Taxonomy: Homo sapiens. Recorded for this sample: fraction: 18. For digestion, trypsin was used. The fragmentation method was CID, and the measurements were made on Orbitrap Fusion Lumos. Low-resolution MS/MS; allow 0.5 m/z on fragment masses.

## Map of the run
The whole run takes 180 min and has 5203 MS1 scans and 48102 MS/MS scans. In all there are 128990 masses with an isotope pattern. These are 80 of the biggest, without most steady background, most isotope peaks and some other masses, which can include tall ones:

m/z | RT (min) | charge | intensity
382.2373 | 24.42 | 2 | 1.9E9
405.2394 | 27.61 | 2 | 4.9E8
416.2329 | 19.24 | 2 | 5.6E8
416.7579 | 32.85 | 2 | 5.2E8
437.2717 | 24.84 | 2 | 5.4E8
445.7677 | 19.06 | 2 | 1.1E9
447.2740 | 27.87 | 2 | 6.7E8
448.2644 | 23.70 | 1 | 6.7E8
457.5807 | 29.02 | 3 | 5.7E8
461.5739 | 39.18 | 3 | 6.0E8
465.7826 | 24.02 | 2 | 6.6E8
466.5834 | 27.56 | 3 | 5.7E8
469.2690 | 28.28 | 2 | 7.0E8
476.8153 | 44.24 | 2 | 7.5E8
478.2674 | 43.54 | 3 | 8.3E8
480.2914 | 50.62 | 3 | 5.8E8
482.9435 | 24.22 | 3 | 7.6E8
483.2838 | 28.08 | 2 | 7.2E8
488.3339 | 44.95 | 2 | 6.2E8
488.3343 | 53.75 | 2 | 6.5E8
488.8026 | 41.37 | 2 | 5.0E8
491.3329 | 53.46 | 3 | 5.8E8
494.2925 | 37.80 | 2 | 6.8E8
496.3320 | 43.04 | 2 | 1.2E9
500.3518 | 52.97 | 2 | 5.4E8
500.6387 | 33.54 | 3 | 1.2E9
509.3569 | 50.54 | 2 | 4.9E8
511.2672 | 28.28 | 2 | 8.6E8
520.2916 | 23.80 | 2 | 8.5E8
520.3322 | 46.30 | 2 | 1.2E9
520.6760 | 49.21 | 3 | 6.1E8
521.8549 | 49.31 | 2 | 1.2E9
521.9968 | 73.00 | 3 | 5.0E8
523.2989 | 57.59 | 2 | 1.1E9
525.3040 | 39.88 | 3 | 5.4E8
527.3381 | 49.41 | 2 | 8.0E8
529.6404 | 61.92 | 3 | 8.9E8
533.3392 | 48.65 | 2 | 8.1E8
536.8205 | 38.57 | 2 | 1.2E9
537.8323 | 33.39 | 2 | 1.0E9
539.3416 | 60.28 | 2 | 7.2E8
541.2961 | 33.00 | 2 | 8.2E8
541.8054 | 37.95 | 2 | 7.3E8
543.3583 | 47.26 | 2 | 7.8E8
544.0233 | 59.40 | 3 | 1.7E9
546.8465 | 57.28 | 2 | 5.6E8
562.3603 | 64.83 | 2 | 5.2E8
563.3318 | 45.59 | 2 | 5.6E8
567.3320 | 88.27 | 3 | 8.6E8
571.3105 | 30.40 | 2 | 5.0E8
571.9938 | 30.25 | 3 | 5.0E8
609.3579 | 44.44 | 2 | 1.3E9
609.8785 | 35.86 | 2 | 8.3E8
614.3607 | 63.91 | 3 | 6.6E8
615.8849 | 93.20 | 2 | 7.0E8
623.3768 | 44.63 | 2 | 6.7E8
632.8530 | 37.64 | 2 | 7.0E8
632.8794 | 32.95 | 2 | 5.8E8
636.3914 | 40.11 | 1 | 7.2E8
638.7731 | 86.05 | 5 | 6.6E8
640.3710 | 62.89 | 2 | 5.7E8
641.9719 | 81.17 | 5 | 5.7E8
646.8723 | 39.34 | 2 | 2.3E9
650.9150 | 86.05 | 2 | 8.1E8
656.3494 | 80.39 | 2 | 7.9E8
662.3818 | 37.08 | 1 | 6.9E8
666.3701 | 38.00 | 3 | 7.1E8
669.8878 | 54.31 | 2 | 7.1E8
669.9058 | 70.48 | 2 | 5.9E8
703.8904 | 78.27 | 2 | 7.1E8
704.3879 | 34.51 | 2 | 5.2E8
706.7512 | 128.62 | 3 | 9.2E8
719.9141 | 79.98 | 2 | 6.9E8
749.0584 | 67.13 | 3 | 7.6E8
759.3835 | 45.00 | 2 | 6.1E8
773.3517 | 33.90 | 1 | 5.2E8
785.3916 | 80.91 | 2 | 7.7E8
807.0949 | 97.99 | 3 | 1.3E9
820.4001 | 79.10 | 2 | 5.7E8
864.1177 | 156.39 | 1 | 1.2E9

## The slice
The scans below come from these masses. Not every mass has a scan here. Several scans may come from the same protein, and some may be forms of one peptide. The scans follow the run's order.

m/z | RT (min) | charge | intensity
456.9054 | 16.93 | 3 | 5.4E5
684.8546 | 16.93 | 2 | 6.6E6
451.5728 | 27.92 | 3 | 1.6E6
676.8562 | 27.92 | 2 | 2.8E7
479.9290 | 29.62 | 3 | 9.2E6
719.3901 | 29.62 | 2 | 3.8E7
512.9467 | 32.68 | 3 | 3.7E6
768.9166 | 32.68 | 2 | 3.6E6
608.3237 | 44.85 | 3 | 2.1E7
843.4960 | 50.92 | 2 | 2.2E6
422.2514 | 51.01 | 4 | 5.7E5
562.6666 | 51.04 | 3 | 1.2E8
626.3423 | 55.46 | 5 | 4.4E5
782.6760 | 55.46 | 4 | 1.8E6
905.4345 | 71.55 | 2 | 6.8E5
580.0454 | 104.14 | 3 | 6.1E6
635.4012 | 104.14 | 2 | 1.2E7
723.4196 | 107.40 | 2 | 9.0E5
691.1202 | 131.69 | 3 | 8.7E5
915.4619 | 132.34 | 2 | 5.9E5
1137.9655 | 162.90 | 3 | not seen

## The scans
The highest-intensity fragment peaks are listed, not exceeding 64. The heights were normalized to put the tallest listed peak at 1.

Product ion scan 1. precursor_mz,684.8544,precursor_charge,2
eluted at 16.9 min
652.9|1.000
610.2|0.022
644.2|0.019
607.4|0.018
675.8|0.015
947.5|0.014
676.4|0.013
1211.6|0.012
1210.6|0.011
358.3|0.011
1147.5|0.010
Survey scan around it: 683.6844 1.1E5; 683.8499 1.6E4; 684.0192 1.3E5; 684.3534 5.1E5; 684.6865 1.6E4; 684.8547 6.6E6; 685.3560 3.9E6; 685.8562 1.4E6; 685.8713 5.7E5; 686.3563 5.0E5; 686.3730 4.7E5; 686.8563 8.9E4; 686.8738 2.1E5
First choice: [TMT6plex]-QM[Oxidation]QEC[Carbamidomethyl]AK[TMT6plex] [90%]
Source protein: Exosome RNA helicase MTR4 (MTREX, P42285)
Identified fragments:
y3 607.4

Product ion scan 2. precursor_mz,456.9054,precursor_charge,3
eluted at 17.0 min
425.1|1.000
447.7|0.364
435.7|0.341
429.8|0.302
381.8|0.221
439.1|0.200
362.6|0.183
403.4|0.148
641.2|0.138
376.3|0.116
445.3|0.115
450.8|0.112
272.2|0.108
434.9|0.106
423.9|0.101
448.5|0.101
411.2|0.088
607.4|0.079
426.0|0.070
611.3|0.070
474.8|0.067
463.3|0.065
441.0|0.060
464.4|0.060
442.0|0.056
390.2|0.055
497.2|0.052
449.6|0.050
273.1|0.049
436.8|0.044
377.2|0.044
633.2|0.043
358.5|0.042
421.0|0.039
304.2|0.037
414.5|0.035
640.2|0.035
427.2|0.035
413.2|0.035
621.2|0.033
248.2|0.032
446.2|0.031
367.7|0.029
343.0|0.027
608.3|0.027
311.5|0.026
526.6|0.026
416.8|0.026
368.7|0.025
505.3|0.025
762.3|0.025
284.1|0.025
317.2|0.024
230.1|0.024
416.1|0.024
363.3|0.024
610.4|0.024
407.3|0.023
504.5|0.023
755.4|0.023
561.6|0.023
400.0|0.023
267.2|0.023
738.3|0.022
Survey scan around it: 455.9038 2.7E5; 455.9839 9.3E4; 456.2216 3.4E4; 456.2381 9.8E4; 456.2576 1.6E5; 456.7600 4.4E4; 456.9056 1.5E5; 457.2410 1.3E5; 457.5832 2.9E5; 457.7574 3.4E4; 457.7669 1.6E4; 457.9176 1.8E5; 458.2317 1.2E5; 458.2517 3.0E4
First choice: [TMT6plex]-QM[Oxidation]QEC[Carbamidomethyl]AK[TMT6plex] [98%]
Source protein: Exosome RNA helicase MTR4 (MTREX, P42285)
Identified fragments:
y1 376.3
b4 2+ 381.8
y5-H2O 2+ 423.9
y2 447.7
b2 505.3
y3 607.4
y3 isotope 608.3
b4 762.3

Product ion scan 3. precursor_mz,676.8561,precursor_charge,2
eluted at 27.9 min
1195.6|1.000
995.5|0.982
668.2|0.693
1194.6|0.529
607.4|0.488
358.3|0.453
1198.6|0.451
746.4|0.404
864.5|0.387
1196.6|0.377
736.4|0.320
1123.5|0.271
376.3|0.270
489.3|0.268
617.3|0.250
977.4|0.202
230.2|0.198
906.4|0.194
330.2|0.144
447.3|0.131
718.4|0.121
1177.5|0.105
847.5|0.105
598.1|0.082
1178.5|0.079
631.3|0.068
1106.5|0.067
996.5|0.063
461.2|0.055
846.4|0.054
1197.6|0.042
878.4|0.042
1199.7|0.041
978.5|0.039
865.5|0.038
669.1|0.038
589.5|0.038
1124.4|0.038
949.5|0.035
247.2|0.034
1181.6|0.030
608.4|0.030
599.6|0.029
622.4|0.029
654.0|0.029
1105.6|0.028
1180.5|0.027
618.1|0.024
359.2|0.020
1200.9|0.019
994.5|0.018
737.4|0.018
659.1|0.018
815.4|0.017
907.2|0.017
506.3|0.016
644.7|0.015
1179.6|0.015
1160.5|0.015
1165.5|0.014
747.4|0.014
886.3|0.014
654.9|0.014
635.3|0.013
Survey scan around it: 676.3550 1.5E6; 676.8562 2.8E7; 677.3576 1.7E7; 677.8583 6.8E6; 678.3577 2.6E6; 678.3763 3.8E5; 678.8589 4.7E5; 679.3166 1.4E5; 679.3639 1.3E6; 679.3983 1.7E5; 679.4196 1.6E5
Against scan 2, this peptide measures about 16.00 Da lighter. The peaks in common include that scan's y1, y2 and y3. Shifted by that mass: scan 2's b2 to 489.3, b4 to 746.4.
First choice: [TMT6plex]-QMQEC[Carbamidomethyl]AK[TMT6plex] [99%]
Source protein: Exosome RNA helicase MTR4 (MTREX, P42285)
Identified fragments:
a1 330.2
b1 358.3
y1 376.3
y2 447.3
a2 461.2
b2 489.3
y3 607.4
y3 isotope 608.4
b3 617.3
prec-H2O 2+ 668.2
y4-H2O or a4 718.4
y4 736.4
y4 isotope 737.4
b4 746.4
b4 isotope 747.4
y5-H2O 846.4
y5-NH3 847.5
y5 864.5
y5 isotope 865.5
a5 878.4
b5 906.4
a6 949.5
b6 977.4
y6 995.5
y6 isotope 996.5

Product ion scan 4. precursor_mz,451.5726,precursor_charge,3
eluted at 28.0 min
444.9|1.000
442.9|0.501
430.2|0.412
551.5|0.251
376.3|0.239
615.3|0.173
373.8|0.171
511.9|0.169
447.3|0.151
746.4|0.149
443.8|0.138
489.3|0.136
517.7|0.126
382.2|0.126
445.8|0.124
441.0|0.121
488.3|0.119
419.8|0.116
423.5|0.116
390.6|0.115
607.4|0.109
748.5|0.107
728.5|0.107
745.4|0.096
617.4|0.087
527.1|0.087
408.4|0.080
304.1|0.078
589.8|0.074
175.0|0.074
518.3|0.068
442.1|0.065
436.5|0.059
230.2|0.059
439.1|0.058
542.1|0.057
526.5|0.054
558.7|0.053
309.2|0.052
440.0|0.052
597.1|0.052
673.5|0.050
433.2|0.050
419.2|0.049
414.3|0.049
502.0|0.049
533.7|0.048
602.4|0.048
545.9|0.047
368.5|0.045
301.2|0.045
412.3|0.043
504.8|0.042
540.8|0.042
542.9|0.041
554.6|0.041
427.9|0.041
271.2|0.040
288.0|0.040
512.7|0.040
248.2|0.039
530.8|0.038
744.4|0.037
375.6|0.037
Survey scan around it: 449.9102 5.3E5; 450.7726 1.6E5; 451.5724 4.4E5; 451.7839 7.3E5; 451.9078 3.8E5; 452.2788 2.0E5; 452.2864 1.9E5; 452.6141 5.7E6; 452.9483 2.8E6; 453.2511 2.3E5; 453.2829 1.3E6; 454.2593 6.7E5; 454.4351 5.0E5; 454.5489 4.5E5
The same neutral mass as scan 3, at another charge and at about the same time. Shared peaks include scan 3's b3, b4, y1, y2 and y3.
First choice: [TMT6plex]-QMQEC[Carbamidomethyl]AK[TMT6plex] [95%]
Source protein: Exosome RNA helicase MTR4 (MTREX, P42285)
Identified fragments:
b4 2+ 373.8
y1 376.3
y2 447.3
b2 or b6 2+ 489.3
y3 607.4
b3 617.4
b4 746.4

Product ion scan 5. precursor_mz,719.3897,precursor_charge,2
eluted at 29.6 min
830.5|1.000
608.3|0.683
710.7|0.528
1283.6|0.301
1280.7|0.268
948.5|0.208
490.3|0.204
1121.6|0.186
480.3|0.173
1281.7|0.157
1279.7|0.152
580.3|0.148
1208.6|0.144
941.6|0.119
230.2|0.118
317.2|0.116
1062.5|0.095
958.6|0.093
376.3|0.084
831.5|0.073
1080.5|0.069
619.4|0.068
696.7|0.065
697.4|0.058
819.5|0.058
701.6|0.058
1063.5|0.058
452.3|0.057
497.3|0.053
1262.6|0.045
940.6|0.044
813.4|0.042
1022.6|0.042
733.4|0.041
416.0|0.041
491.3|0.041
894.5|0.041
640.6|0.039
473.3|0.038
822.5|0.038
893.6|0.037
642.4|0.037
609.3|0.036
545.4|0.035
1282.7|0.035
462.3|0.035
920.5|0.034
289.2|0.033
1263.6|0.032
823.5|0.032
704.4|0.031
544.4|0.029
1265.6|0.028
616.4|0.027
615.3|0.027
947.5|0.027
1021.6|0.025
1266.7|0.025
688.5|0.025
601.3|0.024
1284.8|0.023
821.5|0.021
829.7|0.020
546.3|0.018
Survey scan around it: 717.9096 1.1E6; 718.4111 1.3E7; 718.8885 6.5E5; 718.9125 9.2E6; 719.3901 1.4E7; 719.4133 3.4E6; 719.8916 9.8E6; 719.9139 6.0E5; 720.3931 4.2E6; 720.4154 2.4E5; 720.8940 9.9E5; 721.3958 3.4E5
First choice: [TMT6plex]-SYQPNENK[TMT6plex] [99%]
Source protein: Protein FAM83B (FAM83B, Q5T0W9)
Identified fragments:
a1 289.2
b1 317.2
y1 376.3
a2 452.3
b2-H2O 462.3
y2-NH3 473.3
b2 480.3
y2 490.3
y2 isotope 491.3
a3 580.3
y3-H2O 601.3
b3 608.3
b3 isotope 609.3
y3 619.4
prec-H2O 2+ 710.7
y4 733.4
y5-NH3 813.4
b5 819.5
y5 830.5
y5 isotope 831.5
a6 920.5
y6-H2O 940.6
y6-NH3 941.6
b6 948.5
y6 958.6
b7 1062.5
b7 isotope 1063.5
y7 1121.6

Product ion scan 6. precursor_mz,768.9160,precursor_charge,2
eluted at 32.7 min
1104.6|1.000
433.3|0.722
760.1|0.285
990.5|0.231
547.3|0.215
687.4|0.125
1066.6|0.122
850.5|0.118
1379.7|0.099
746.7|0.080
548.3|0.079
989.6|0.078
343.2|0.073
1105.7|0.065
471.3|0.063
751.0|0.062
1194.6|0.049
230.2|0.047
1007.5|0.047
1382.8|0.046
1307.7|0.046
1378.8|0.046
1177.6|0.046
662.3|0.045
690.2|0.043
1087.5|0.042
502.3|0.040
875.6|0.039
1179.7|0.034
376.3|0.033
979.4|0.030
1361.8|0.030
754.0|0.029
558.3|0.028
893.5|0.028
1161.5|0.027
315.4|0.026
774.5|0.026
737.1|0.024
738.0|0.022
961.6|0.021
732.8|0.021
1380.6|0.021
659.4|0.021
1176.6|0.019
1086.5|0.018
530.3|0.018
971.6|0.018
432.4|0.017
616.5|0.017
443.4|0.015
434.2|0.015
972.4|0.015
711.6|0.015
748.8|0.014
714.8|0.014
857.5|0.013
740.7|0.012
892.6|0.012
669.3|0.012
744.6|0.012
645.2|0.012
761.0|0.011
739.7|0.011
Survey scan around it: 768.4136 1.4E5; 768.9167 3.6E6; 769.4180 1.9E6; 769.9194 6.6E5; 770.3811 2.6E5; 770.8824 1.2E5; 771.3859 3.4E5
First choice: [TMT6plex]-LQSESTNN[Deamidated]GK[TMT6plex] [98%]
Source protein: Exosome RNA helicase MTR4 (MTREX, P42285)
Identified fragments:
a1 315.4
b1 343.2
y1 376.3
y2 433.3
y2 isotope 434.2
b2 471.3
y3 548.3
b3 558.3
a4 659.4
y4 662.3
b4-H2O 669.3
b4 687.4
prec-H2O 2+ 760.1
b5 774.5
y6 850.5
b6-H2O 857.5
b6 875.6
y7 979.4
b7 989.6
y8 1066.6
b8-H2O 1086.5
b8-NH3 1087.5
b8 1104.6
b8 isotope 1105.7
b9 1161.5
y9-H2O 1176.6
y9-NH3 1177.6
y9 1194.6

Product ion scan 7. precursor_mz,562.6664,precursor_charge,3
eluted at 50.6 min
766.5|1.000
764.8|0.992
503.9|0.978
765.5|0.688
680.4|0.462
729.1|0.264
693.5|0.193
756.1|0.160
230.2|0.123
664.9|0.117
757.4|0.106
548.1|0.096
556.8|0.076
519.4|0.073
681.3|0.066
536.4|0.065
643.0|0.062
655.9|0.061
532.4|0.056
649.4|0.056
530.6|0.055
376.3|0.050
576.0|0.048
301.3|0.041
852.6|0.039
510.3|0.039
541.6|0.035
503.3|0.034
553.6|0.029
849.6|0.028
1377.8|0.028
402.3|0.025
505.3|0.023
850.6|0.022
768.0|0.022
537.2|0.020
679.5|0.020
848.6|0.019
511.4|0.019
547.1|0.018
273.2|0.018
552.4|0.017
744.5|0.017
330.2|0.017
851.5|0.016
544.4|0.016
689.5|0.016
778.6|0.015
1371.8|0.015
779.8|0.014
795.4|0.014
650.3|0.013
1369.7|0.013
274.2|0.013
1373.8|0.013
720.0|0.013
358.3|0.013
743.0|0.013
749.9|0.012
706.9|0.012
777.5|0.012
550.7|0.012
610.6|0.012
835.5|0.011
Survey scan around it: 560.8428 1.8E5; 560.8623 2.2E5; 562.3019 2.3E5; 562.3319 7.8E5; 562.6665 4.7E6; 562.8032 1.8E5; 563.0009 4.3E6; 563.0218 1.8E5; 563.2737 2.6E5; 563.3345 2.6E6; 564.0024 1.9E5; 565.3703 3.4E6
First choice: [TMT6plex]-ATYDK[TMT6plex]LC[Carbamidomethyl]K[TMT6plex] [99%]
Source protein: Small ribosomal subunit protein eS25 (RPS25, P62851)
Identified fragments:
b1 301.3
y1 376.3
b2 402.3
y4 2+ 503.9
b5-H2O 2+ 510.3
y2 536.4
y2 isotope 537.2
prec-H2O 3+ 556.8
b6 2+ 576.0
y6 2+ 643.0
y3 649.4
y3 isotope 650.3
b7 2+ 655.9
b4 680.4
b4 isotope 681.3
y7 2+ 693.5

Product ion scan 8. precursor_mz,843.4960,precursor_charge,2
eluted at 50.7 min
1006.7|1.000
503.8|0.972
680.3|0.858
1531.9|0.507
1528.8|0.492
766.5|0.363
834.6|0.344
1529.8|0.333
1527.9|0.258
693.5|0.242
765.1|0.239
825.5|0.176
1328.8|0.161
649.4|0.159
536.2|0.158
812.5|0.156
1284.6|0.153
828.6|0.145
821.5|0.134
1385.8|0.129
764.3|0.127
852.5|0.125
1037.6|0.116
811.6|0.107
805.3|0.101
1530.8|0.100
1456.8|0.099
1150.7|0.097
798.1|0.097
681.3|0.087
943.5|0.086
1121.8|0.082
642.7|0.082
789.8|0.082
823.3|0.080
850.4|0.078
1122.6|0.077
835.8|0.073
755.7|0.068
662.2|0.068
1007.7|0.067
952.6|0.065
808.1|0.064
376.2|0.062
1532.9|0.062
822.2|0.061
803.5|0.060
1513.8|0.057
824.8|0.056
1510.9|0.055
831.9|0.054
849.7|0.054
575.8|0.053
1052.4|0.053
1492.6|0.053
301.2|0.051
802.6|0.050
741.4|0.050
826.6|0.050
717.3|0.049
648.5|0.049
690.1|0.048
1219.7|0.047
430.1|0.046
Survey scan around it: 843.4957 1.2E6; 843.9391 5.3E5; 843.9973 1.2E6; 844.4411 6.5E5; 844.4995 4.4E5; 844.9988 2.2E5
The same neutral mass as scan 7, in a different charge state and at about the same time. The peaks in common include that scan's b1, b4, b6 2+, y1, y2, y3, y4 2+ and y7 2+.
First choice: [TMT6plex]-ATYDK[TMT6plex]LC[Carbamidomethyl]K[TMT6plex] [99%]
Source protein: Small ribosomal subunit protein eS25 (RPS25, P62851)
Identified fragments:
b1 301.2
y1 376.2
y4 2+ 503.8
y2 536.2
b6 2+ 575.8
y3 649.4
b4-H2O 662.2
b4 680.3
b4 isotope 681.3
y7 2+ 693.5
prec-H2O 2+ 834.6
y4 1006.7
y4 isotope 1007.7
b5 1037.6
y5 1121.8
b6 1150.7
y6 1284.6
y7 1385.8

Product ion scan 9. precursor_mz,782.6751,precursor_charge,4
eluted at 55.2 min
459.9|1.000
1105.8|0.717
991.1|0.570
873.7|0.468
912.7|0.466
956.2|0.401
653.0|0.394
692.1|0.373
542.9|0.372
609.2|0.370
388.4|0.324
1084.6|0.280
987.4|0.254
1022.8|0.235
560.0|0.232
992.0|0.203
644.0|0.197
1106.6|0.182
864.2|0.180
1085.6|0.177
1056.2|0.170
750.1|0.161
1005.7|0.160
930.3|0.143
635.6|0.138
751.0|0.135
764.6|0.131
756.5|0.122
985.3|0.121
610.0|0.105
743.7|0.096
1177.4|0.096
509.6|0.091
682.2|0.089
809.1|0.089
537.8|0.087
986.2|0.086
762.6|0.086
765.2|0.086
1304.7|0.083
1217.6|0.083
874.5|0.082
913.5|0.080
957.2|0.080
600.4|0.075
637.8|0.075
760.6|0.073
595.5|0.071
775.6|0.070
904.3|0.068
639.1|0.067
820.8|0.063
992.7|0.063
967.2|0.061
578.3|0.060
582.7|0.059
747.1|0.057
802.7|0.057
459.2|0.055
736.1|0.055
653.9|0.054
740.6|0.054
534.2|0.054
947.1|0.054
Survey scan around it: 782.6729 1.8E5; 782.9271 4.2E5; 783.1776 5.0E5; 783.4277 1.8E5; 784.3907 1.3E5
First choice: [TMT6plex]-SK[TMT6plex]EDVTVSPSQEINAPPDENK[TMT6plex]R [99%]
Source protein: Protein FAM83B (FAM83B, Q5T0W9)
Identified fragments:
y4 2+ 388.4
b4 2+ 459.9
b5 2+ 509.6
y7 2+ 542.9
b6 2+ 560.0
y8 2+ 578.3
y9 2+ 635.6
y15 3+ 637.8
b8 2+ 653.0
y10 2+ 692.1
y11 2+ 756.5
b11 2+ 809.1
y12 2+ 820.8
y13 2+ 864.2
b12 2+ 873.7
y14 2+ 912.7
b13 2+ 930.3
y15-H2O 2+ 947.1
y15 2+ 956.2
b21 3+ 985.3
y6 or b14 2+ 987.4
y16 2+ 1005.7
b15 2+ 1022.8
y17 2+ 1056.2
y7 1084.6
y7 isotope 1085.6
y18 2+ 1105.8
b18 2+ 1177.4
b7 1217.6
b8 1304.7

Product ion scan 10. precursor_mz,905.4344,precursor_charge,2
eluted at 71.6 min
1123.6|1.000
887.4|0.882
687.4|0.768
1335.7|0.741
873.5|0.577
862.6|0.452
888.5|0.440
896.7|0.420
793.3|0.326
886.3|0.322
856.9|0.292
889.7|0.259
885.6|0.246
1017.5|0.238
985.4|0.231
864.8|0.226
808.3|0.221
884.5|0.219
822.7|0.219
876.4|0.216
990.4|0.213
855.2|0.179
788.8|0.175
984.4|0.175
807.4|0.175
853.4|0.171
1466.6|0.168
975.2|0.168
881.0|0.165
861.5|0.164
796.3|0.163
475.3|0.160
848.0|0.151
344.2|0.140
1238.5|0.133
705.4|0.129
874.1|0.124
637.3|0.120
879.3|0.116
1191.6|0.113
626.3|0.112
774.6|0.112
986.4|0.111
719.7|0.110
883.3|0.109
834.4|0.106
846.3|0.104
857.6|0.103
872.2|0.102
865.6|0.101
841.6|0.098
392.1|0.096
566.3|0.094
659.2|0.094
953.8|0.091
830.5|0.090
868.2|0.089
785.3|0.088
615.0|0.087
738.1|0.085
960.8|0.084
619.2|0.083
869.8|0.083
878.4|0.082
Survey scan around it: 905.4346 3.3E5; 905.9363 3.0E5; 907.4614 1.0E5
First choice: [TMT6plex]-NMPDSENPTSVFSR [90%]
Source protein: S100P-binding protein (S100PBP, Q96BU1)
Identified fragments:
b1 344.2
b2 475.3
b4 687.4
y7 793.3
b6-NH3 886.3
prec-H2O 2+ 896.7
b7 1017.5
y10 1123.6
y11 1238.5
y12 1335.7
y13 1466.6

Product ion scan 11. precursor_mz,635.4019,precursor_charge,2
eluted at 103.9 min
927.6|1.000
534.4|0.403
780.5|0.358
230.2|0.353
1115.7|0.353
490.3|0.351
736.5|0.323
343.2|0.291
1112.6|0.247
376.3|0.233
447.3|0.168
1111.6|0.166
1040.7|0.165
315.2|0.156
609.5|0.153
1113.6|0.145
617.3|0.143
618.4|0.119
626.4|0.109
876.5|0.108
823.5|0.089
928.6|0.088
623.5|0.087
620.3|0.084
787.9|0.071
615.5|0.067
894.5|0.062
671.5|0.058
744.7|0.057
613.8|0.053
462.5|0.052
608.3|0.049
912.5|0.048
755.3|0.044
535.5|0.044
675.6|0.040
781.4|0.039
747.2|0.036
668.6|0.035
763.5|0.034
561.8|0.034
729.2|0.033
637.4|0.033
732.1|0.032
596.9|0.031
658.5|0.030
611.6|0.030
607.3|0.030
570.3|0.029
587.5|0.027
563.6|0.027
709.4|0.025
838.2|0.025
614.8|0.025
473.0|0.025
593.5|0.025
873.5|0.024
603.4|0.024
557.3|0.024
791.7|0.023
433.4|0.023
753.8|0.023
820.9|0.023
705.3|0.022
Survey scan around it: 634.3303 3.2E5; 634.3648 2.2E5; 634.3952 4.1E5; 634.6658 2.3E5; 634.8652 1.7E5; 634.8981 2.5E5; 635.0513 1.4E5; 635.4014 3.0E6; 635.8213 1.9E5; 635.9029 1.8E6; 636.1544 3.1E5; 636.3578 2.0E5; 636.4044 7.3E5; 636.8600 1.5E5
First choice: [TMT6plex]-IFFVSAK[TMT6plex] [99%]
Source protein: Mitofusin-2 (MFN2, O95140) (or a close relative)
Identified fragments:
a1 315.2
b1 343.2
y1 376.3
y2 447.3
a2 462.5
b2 490.3
y3 534.4
y3 isotope 535.5
a3 609.5
y4-H2O 615.5
prec-H2O 2+ 626.4
b3 637.4
b4 736.5
y5-NH3 763.5
y5 780.5
y5 isotope 781.4
b5 823.5
b6-H2O 876.5
b6 894.5
y6 927.6
y6 isotope 928.6

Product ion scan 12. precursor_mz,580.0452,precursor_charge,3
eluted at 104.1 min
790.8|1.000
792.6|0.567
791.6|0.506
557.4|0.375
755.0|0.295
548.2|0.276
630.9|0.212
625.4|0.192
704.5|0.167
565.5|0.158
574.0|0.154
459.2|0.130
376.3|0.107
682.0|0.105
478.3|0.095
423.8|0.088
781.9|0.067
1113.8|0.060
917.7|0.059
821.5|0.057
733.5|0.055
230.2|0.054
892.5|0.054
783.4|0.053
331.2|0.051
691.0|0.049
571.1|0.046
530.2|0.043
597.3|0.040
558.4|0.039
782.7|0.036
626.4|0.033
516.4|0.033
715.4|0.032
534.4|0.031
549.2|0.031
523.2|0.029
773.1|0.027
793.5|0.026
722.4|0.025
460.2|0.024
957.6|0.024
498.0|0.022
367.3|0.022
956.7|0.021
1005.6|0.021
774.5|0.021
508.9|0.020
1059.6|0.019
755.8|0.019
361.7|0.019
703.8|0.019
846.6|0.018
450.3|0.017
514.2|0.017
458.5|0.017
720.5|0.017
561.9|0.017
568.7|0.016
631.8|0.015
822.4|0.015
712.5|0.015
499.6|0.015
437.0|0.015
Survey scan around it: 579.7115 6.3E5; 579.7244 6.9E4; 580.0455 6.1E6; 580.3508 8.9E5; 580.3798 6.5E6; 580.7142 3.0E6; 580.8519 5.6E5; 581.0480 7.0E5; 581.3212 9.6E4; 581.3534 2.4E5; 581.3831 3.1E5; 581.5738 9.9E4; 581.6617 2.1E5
First choice: [TMT6plex]-TFFPVALK[TMT6plex]K[TMT6plex] [99%]
Source protein: Zinc finger C2HC domain-containing protein 1A (ZC2HC1A, Q96GY0)
Identified fragments:
b1 331.2
y2 2+ 367.3
y1 376.3
y3 2+ 423.8
y4 2+ 459.2
b2 478.3
y5 2+ 508.9
y6 2+ 557.4
prec-H2O 3+ 574.0
b3 625.4
b3 isotope 626.4
y7 2+ 630.9
b8 2+ 682.0
y8 2+ or b4-H2O 704.5
b4 722.4
y2 733.5
b5 821.5
b5 isotope 822.4
y3 846.6
b6 892.5
y4 917.7
b7 1005.6
y6 1113.8

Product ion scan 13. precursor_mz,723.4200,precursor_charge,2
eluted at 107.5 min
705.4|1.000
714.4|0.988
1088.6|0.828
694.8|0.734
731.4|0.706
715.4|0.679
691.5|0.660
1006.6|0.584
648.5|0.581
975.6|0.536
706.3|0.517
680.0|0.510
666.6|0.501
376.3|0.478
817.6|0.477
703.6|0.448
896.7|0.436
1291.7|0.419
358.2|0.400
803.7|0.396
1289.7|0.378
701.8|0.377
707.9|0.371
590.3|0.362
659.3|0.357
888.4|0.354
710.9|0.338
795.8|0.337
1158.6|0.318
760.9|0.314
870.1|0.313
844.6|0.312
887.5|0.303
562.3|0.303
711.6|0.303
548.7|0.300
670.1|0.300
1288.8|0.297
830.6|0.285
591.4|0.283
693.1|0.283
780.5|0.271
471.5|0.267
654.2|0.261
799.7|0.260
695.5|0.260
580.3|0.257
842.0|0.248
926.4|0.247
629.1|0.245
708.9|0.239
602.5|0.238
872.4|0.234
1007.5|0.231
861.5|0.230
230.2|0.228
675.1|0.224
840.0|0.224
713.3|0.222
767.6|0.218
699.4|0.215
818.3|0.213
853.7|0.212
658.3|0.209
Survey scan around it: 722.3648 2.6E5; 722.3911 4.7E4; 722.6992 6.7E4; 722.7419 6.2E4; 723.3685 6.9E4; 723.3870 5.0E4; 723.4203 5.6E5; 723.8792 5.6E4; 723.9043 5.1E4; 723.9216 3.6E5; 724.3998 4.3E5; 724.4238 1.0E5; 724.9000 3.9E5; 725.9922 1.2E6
First choice: [TMT6plex]-QLMEVSQLLR [99%]
Source protein: Centrobin (CNTROB, Q8N137)
Identified fragments:
b1 358.2
b2 471.5
b3 602.5
b4-H2O 713.3
prec-H2O 2+ 714.4
y6 715.4
b4 731.4
b5 830.6
y7 844.6
y8 975.6
y9 1088.6
b8 1158.6

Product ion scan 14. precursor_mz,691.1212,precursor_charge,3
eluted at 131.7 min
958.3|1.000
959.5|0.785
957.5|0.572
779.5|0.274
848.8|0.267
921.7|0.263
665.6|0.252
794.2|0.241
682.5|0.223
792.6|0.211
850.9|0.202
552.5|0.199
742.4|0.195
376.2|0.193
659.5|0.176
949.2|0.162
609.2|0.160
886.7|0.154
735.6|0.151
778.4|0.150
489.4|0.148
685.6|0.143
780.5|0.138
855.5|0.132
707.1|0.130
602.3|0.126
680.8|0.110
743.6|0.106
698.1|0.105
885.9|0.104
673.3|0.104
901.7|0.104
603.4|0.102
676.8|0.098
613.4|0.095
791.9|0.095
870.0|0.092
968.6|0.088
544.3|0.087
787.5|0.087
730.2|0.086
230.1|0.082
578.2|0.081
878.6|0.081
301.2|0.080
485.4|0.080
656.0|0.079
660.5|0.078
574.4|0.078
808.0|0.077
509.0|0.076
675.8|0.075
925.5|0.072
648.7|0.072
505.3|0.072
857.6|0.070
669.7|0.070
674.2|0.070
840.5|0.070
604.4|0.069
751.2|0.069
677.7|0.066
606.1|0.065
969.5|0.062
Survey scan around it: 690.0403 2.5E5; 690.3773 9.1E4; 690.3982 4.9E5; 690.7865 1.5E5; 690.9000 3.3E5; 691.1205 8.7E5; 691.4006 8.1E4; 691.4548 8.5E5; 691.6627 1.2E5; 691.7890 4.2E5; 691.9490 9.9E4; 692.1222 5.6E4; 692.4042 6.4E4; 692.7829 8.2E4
First choice: [TMT6plex]-AALQELLSK[TMT6plex]GLIK[TMT6plex] [99%]
Source protein: Small ribosomal subunit protein eS25 (RPS25, P62851)
Identified fragments:
b1 301.2
y1 376.2
b3 485.4
y2 489.4
y5 2+ 509.0
y6 2+ 552.5
y3 602.3
y7 2+ 609.2
b4 613.4
y4 659.5
y4 isotope 660.5
y8 2+ 665.6
b9-H2O 2+ 698.1
b9 2+ 707.1
y9 2+ 730.2
b10 2+ 735.6
b5 742.4
b5 isotope 743.6
b11 2+ 791.9
y10 2+ 794.2
b12 2+ 848.8
y11 2+ 850.9
b6 855.5
b7 968.6
b7 isotope 969.5

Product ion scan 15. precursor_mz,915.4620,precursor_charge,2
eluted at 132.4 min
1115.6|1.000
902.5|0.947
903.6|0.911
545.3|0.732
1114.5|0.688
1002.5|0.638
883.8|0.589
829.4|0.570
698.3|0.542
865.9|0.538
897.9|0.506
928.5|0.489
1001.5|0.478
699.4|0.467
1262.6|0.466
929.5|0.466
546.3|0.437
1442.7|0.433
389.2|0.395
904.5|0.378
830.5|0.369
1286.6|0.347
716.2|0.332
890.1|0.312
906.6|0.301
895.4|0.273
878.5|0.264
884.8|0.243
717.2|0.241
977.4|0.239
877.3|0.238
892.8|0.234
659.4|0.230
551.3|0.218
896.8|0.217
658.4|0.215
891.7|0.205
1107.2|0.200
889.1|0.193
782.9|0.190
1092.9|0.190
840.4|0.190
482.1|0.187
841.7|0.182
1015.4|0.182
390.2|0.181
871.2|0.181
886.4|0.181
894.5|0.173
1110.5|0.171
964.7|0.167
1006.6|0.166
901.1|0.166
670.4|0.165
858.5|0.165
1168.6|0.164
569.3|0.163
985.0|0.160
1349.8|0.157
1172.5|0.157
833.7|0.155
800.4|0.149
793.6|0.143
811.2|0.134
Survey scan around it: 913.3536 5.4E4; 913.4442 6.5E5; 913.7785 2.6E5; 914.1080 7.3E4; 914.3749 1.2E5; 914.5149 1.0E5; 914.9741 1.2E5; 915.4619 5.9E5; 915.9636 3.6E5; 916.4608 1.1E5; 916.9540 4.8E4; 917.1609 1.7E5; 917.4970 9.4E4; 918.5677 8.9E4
First choice: [TMT6plex]-C[Trioxidation]TSFLVDELGVVDR [85%]
Source protein: Mitofusin-2 (MFN2, O95140)
Identified fragments:
y3 389.2
b2 482.1
y5 545.3
b3-H2O 551.3
b3 569.3
y6 658.4
b4-H2O 698.3
b4 716.2
b5 829.4
b5 isotope 830.5
y8 902.5
prec-H2O 2+ 906.6
b6 928.5
y9 1001.5
y10 1114.5
b8 1172.5

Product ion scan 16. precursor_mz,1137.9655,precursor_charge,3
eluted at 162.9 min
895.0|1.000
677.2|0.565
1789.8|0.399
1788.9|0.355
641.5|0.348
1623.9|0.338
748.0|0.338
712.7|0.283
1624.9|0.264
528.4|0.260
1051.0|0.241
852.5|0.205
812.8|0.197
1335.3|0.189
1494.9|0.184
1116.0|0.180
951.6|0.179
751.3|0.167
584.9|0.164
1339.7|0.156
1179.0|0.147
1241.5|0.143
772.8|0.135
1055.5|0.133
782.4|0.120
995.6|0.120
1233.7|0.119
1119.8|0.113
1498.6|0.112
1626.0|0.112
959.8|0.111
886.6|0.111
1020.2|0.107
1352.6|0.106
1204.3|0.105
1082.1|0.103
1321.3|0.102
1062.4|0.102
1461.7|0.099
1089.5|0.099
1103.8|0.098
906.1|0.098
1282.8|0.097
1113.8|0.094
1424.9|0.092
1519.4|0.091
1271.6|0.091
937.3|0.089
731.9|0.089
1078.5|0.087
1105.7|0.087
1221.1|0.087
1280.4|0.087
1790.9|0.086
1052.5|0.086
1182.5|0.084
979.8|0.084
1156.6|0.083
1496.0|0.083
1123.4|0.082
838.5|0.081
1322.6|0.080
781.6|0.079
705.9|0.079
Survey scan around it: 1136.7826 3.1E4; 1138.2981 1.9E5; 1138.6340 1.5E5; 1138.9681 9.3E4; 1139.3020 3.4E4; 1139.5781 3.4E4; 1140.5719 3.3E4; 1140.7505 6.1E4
First choice: [TMT6plex]-TVLLSLQALLAAAEPDDPQDAVVANQYK[TMT6plex] [90%]
Source protein: Ubiquitin-conjugating enzyme E2 K (UBE2K, P61086)
Identified fragments:
b10 2+ 641.5
b11 2+ 677.2
b13 2+ 748.0
y4 781.6
b14 2+ 812.8
b6-H2O 838.5
y5 852.5
y14 2+ 895.0
y6 951.6
y15 2+ 959.8
b8 1055.5
y20 2+ 1179.0
b23-H2O 2+ 1271.6
y23 2+ 1335.3
y11 1461.7
b13 1494.9
b13 isotope 1496.0
b14 1623.9
b14 isotope 1624.9
y14 1788.9
y14 isotope 1789.8

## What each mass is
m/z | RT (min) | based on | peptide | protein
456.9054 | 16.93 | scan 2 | [TMT6plex]-QM[Oxidation]QEC[Carbamidomethyl]AK[TMT6plex] | MTREX
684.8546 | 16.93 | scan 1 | [TMT6plex]-QM[Oxidation]QEC[Carbamidomethyl]AK[TMT6plex] | MTREX
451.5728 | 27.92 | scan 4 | [TMT6plex]-QMQEC[Carbamidomethyl]AK[TMT6plex] | MTREX
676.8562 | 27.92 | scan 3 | [TMT6plex]-QMQEC[Carbamidomethyl]AK[TMT6plex] | MTREX
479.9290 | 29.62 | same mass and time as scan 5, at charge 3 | [TMT6plex]-SYQPNENK[TMT6plex] | FAM83B
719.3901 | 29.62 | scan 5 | [TMT6plex]-SYQPNENK[TMT6plex] | FAM83B
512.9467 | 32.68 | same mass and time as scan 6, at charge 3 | [TMT6plex]-LQSESTNN[Deamidated]GK[TMT6plex] | MTREX
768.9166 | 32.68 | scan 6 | [TMT6plex]-LQSESTNN[Deamidated]GK[TMT6plex] | MTREX
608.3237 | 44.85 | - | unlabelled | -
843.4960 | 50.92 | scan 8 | [TMT6plex]-ATYDK[TMT6plex]LC[Carbamidomethyl]K[TMT6plex] | RPS25
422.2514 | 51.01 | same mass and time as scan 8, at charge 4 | [TMT6plex]-ATYDK[TMT6plex]LC[Carbamidomethyl]K[TMT6plex] | RPS25
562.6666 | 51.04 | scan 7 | [TMT6plex]-ATYDK[TMT6plex]LC[Carbamidomethyl]K[TMT6plex] | RPS25
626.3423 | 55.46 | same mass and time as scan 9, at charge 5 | [TMT6plex]-SK[TMT6plex]EDVTVSPSQEINAPPDENK[TMT6plex]R | FAM83B
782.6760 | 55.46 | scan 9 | [TMT6plex]-SK[TMT6plex]EDVTVSPSQEINAPPDENK[TMT6plex]R | FAM83B
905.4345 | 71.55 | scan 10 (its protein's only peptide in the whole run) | [TMT6plex]-NMPDSENPTSVFSR | S100PBP (rests on one peptide)
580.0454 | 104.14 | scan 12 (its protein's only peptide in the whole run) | [TMT6plex]-TFFPVALK[TMT6plex]K[TMT6plex] | ZC2HC1A (rests on one peptide)
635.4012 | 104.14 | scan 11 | [TMT6plex]-IFFVSAK[TMT6plex] | MFN2 (or a close relative)
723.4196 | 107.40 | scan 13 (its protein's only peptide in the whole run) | [TMT6plex]-QLMEVSQLLR | CNTROB (rests on one peptide)
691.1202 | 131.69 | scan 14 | [TMT6plex]-AALQELLSK[TMT6plex]GLIK[TMT6plex] | RPS25
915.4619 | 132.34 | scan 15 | [TMT6plex]-C[Trioxidation]TSFLVDELGVVDR | MFN2
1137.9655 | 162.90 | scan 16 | [TMT6plex]-TVLLSLQALLAAAEPDDPQDAVVANQYK[TMT6plex] | UBE2K

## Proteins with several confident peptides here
- Scans 1, 2, 3, 4 and 6: 2 peptides of Exosome RNA helicase MTR4 (MTREX, P42285). These scans cover residues 52-61 and 934-940 of its 1042 residues.
- Scans 5 and 9: 2 peptides of Protein FAM83B (FAM83B, Q5T0W9). These scans cover residues 845-866 and 988-995 of its 1011 residues.
- Scans 7, 8 and 14: 2 peptides of Small ribosomal subunit protein eS25 (RPS25, P62851). These scans cover residues 53-60 and 86-98 of its 125 residues.
- Scans 11 and 15: 2 peptides of Mitofusin-2 (MFN2, O95140). These scans cover residues 281-294 and 301-307 of its 757 residues. 1 of the peptides could also come from a close relative.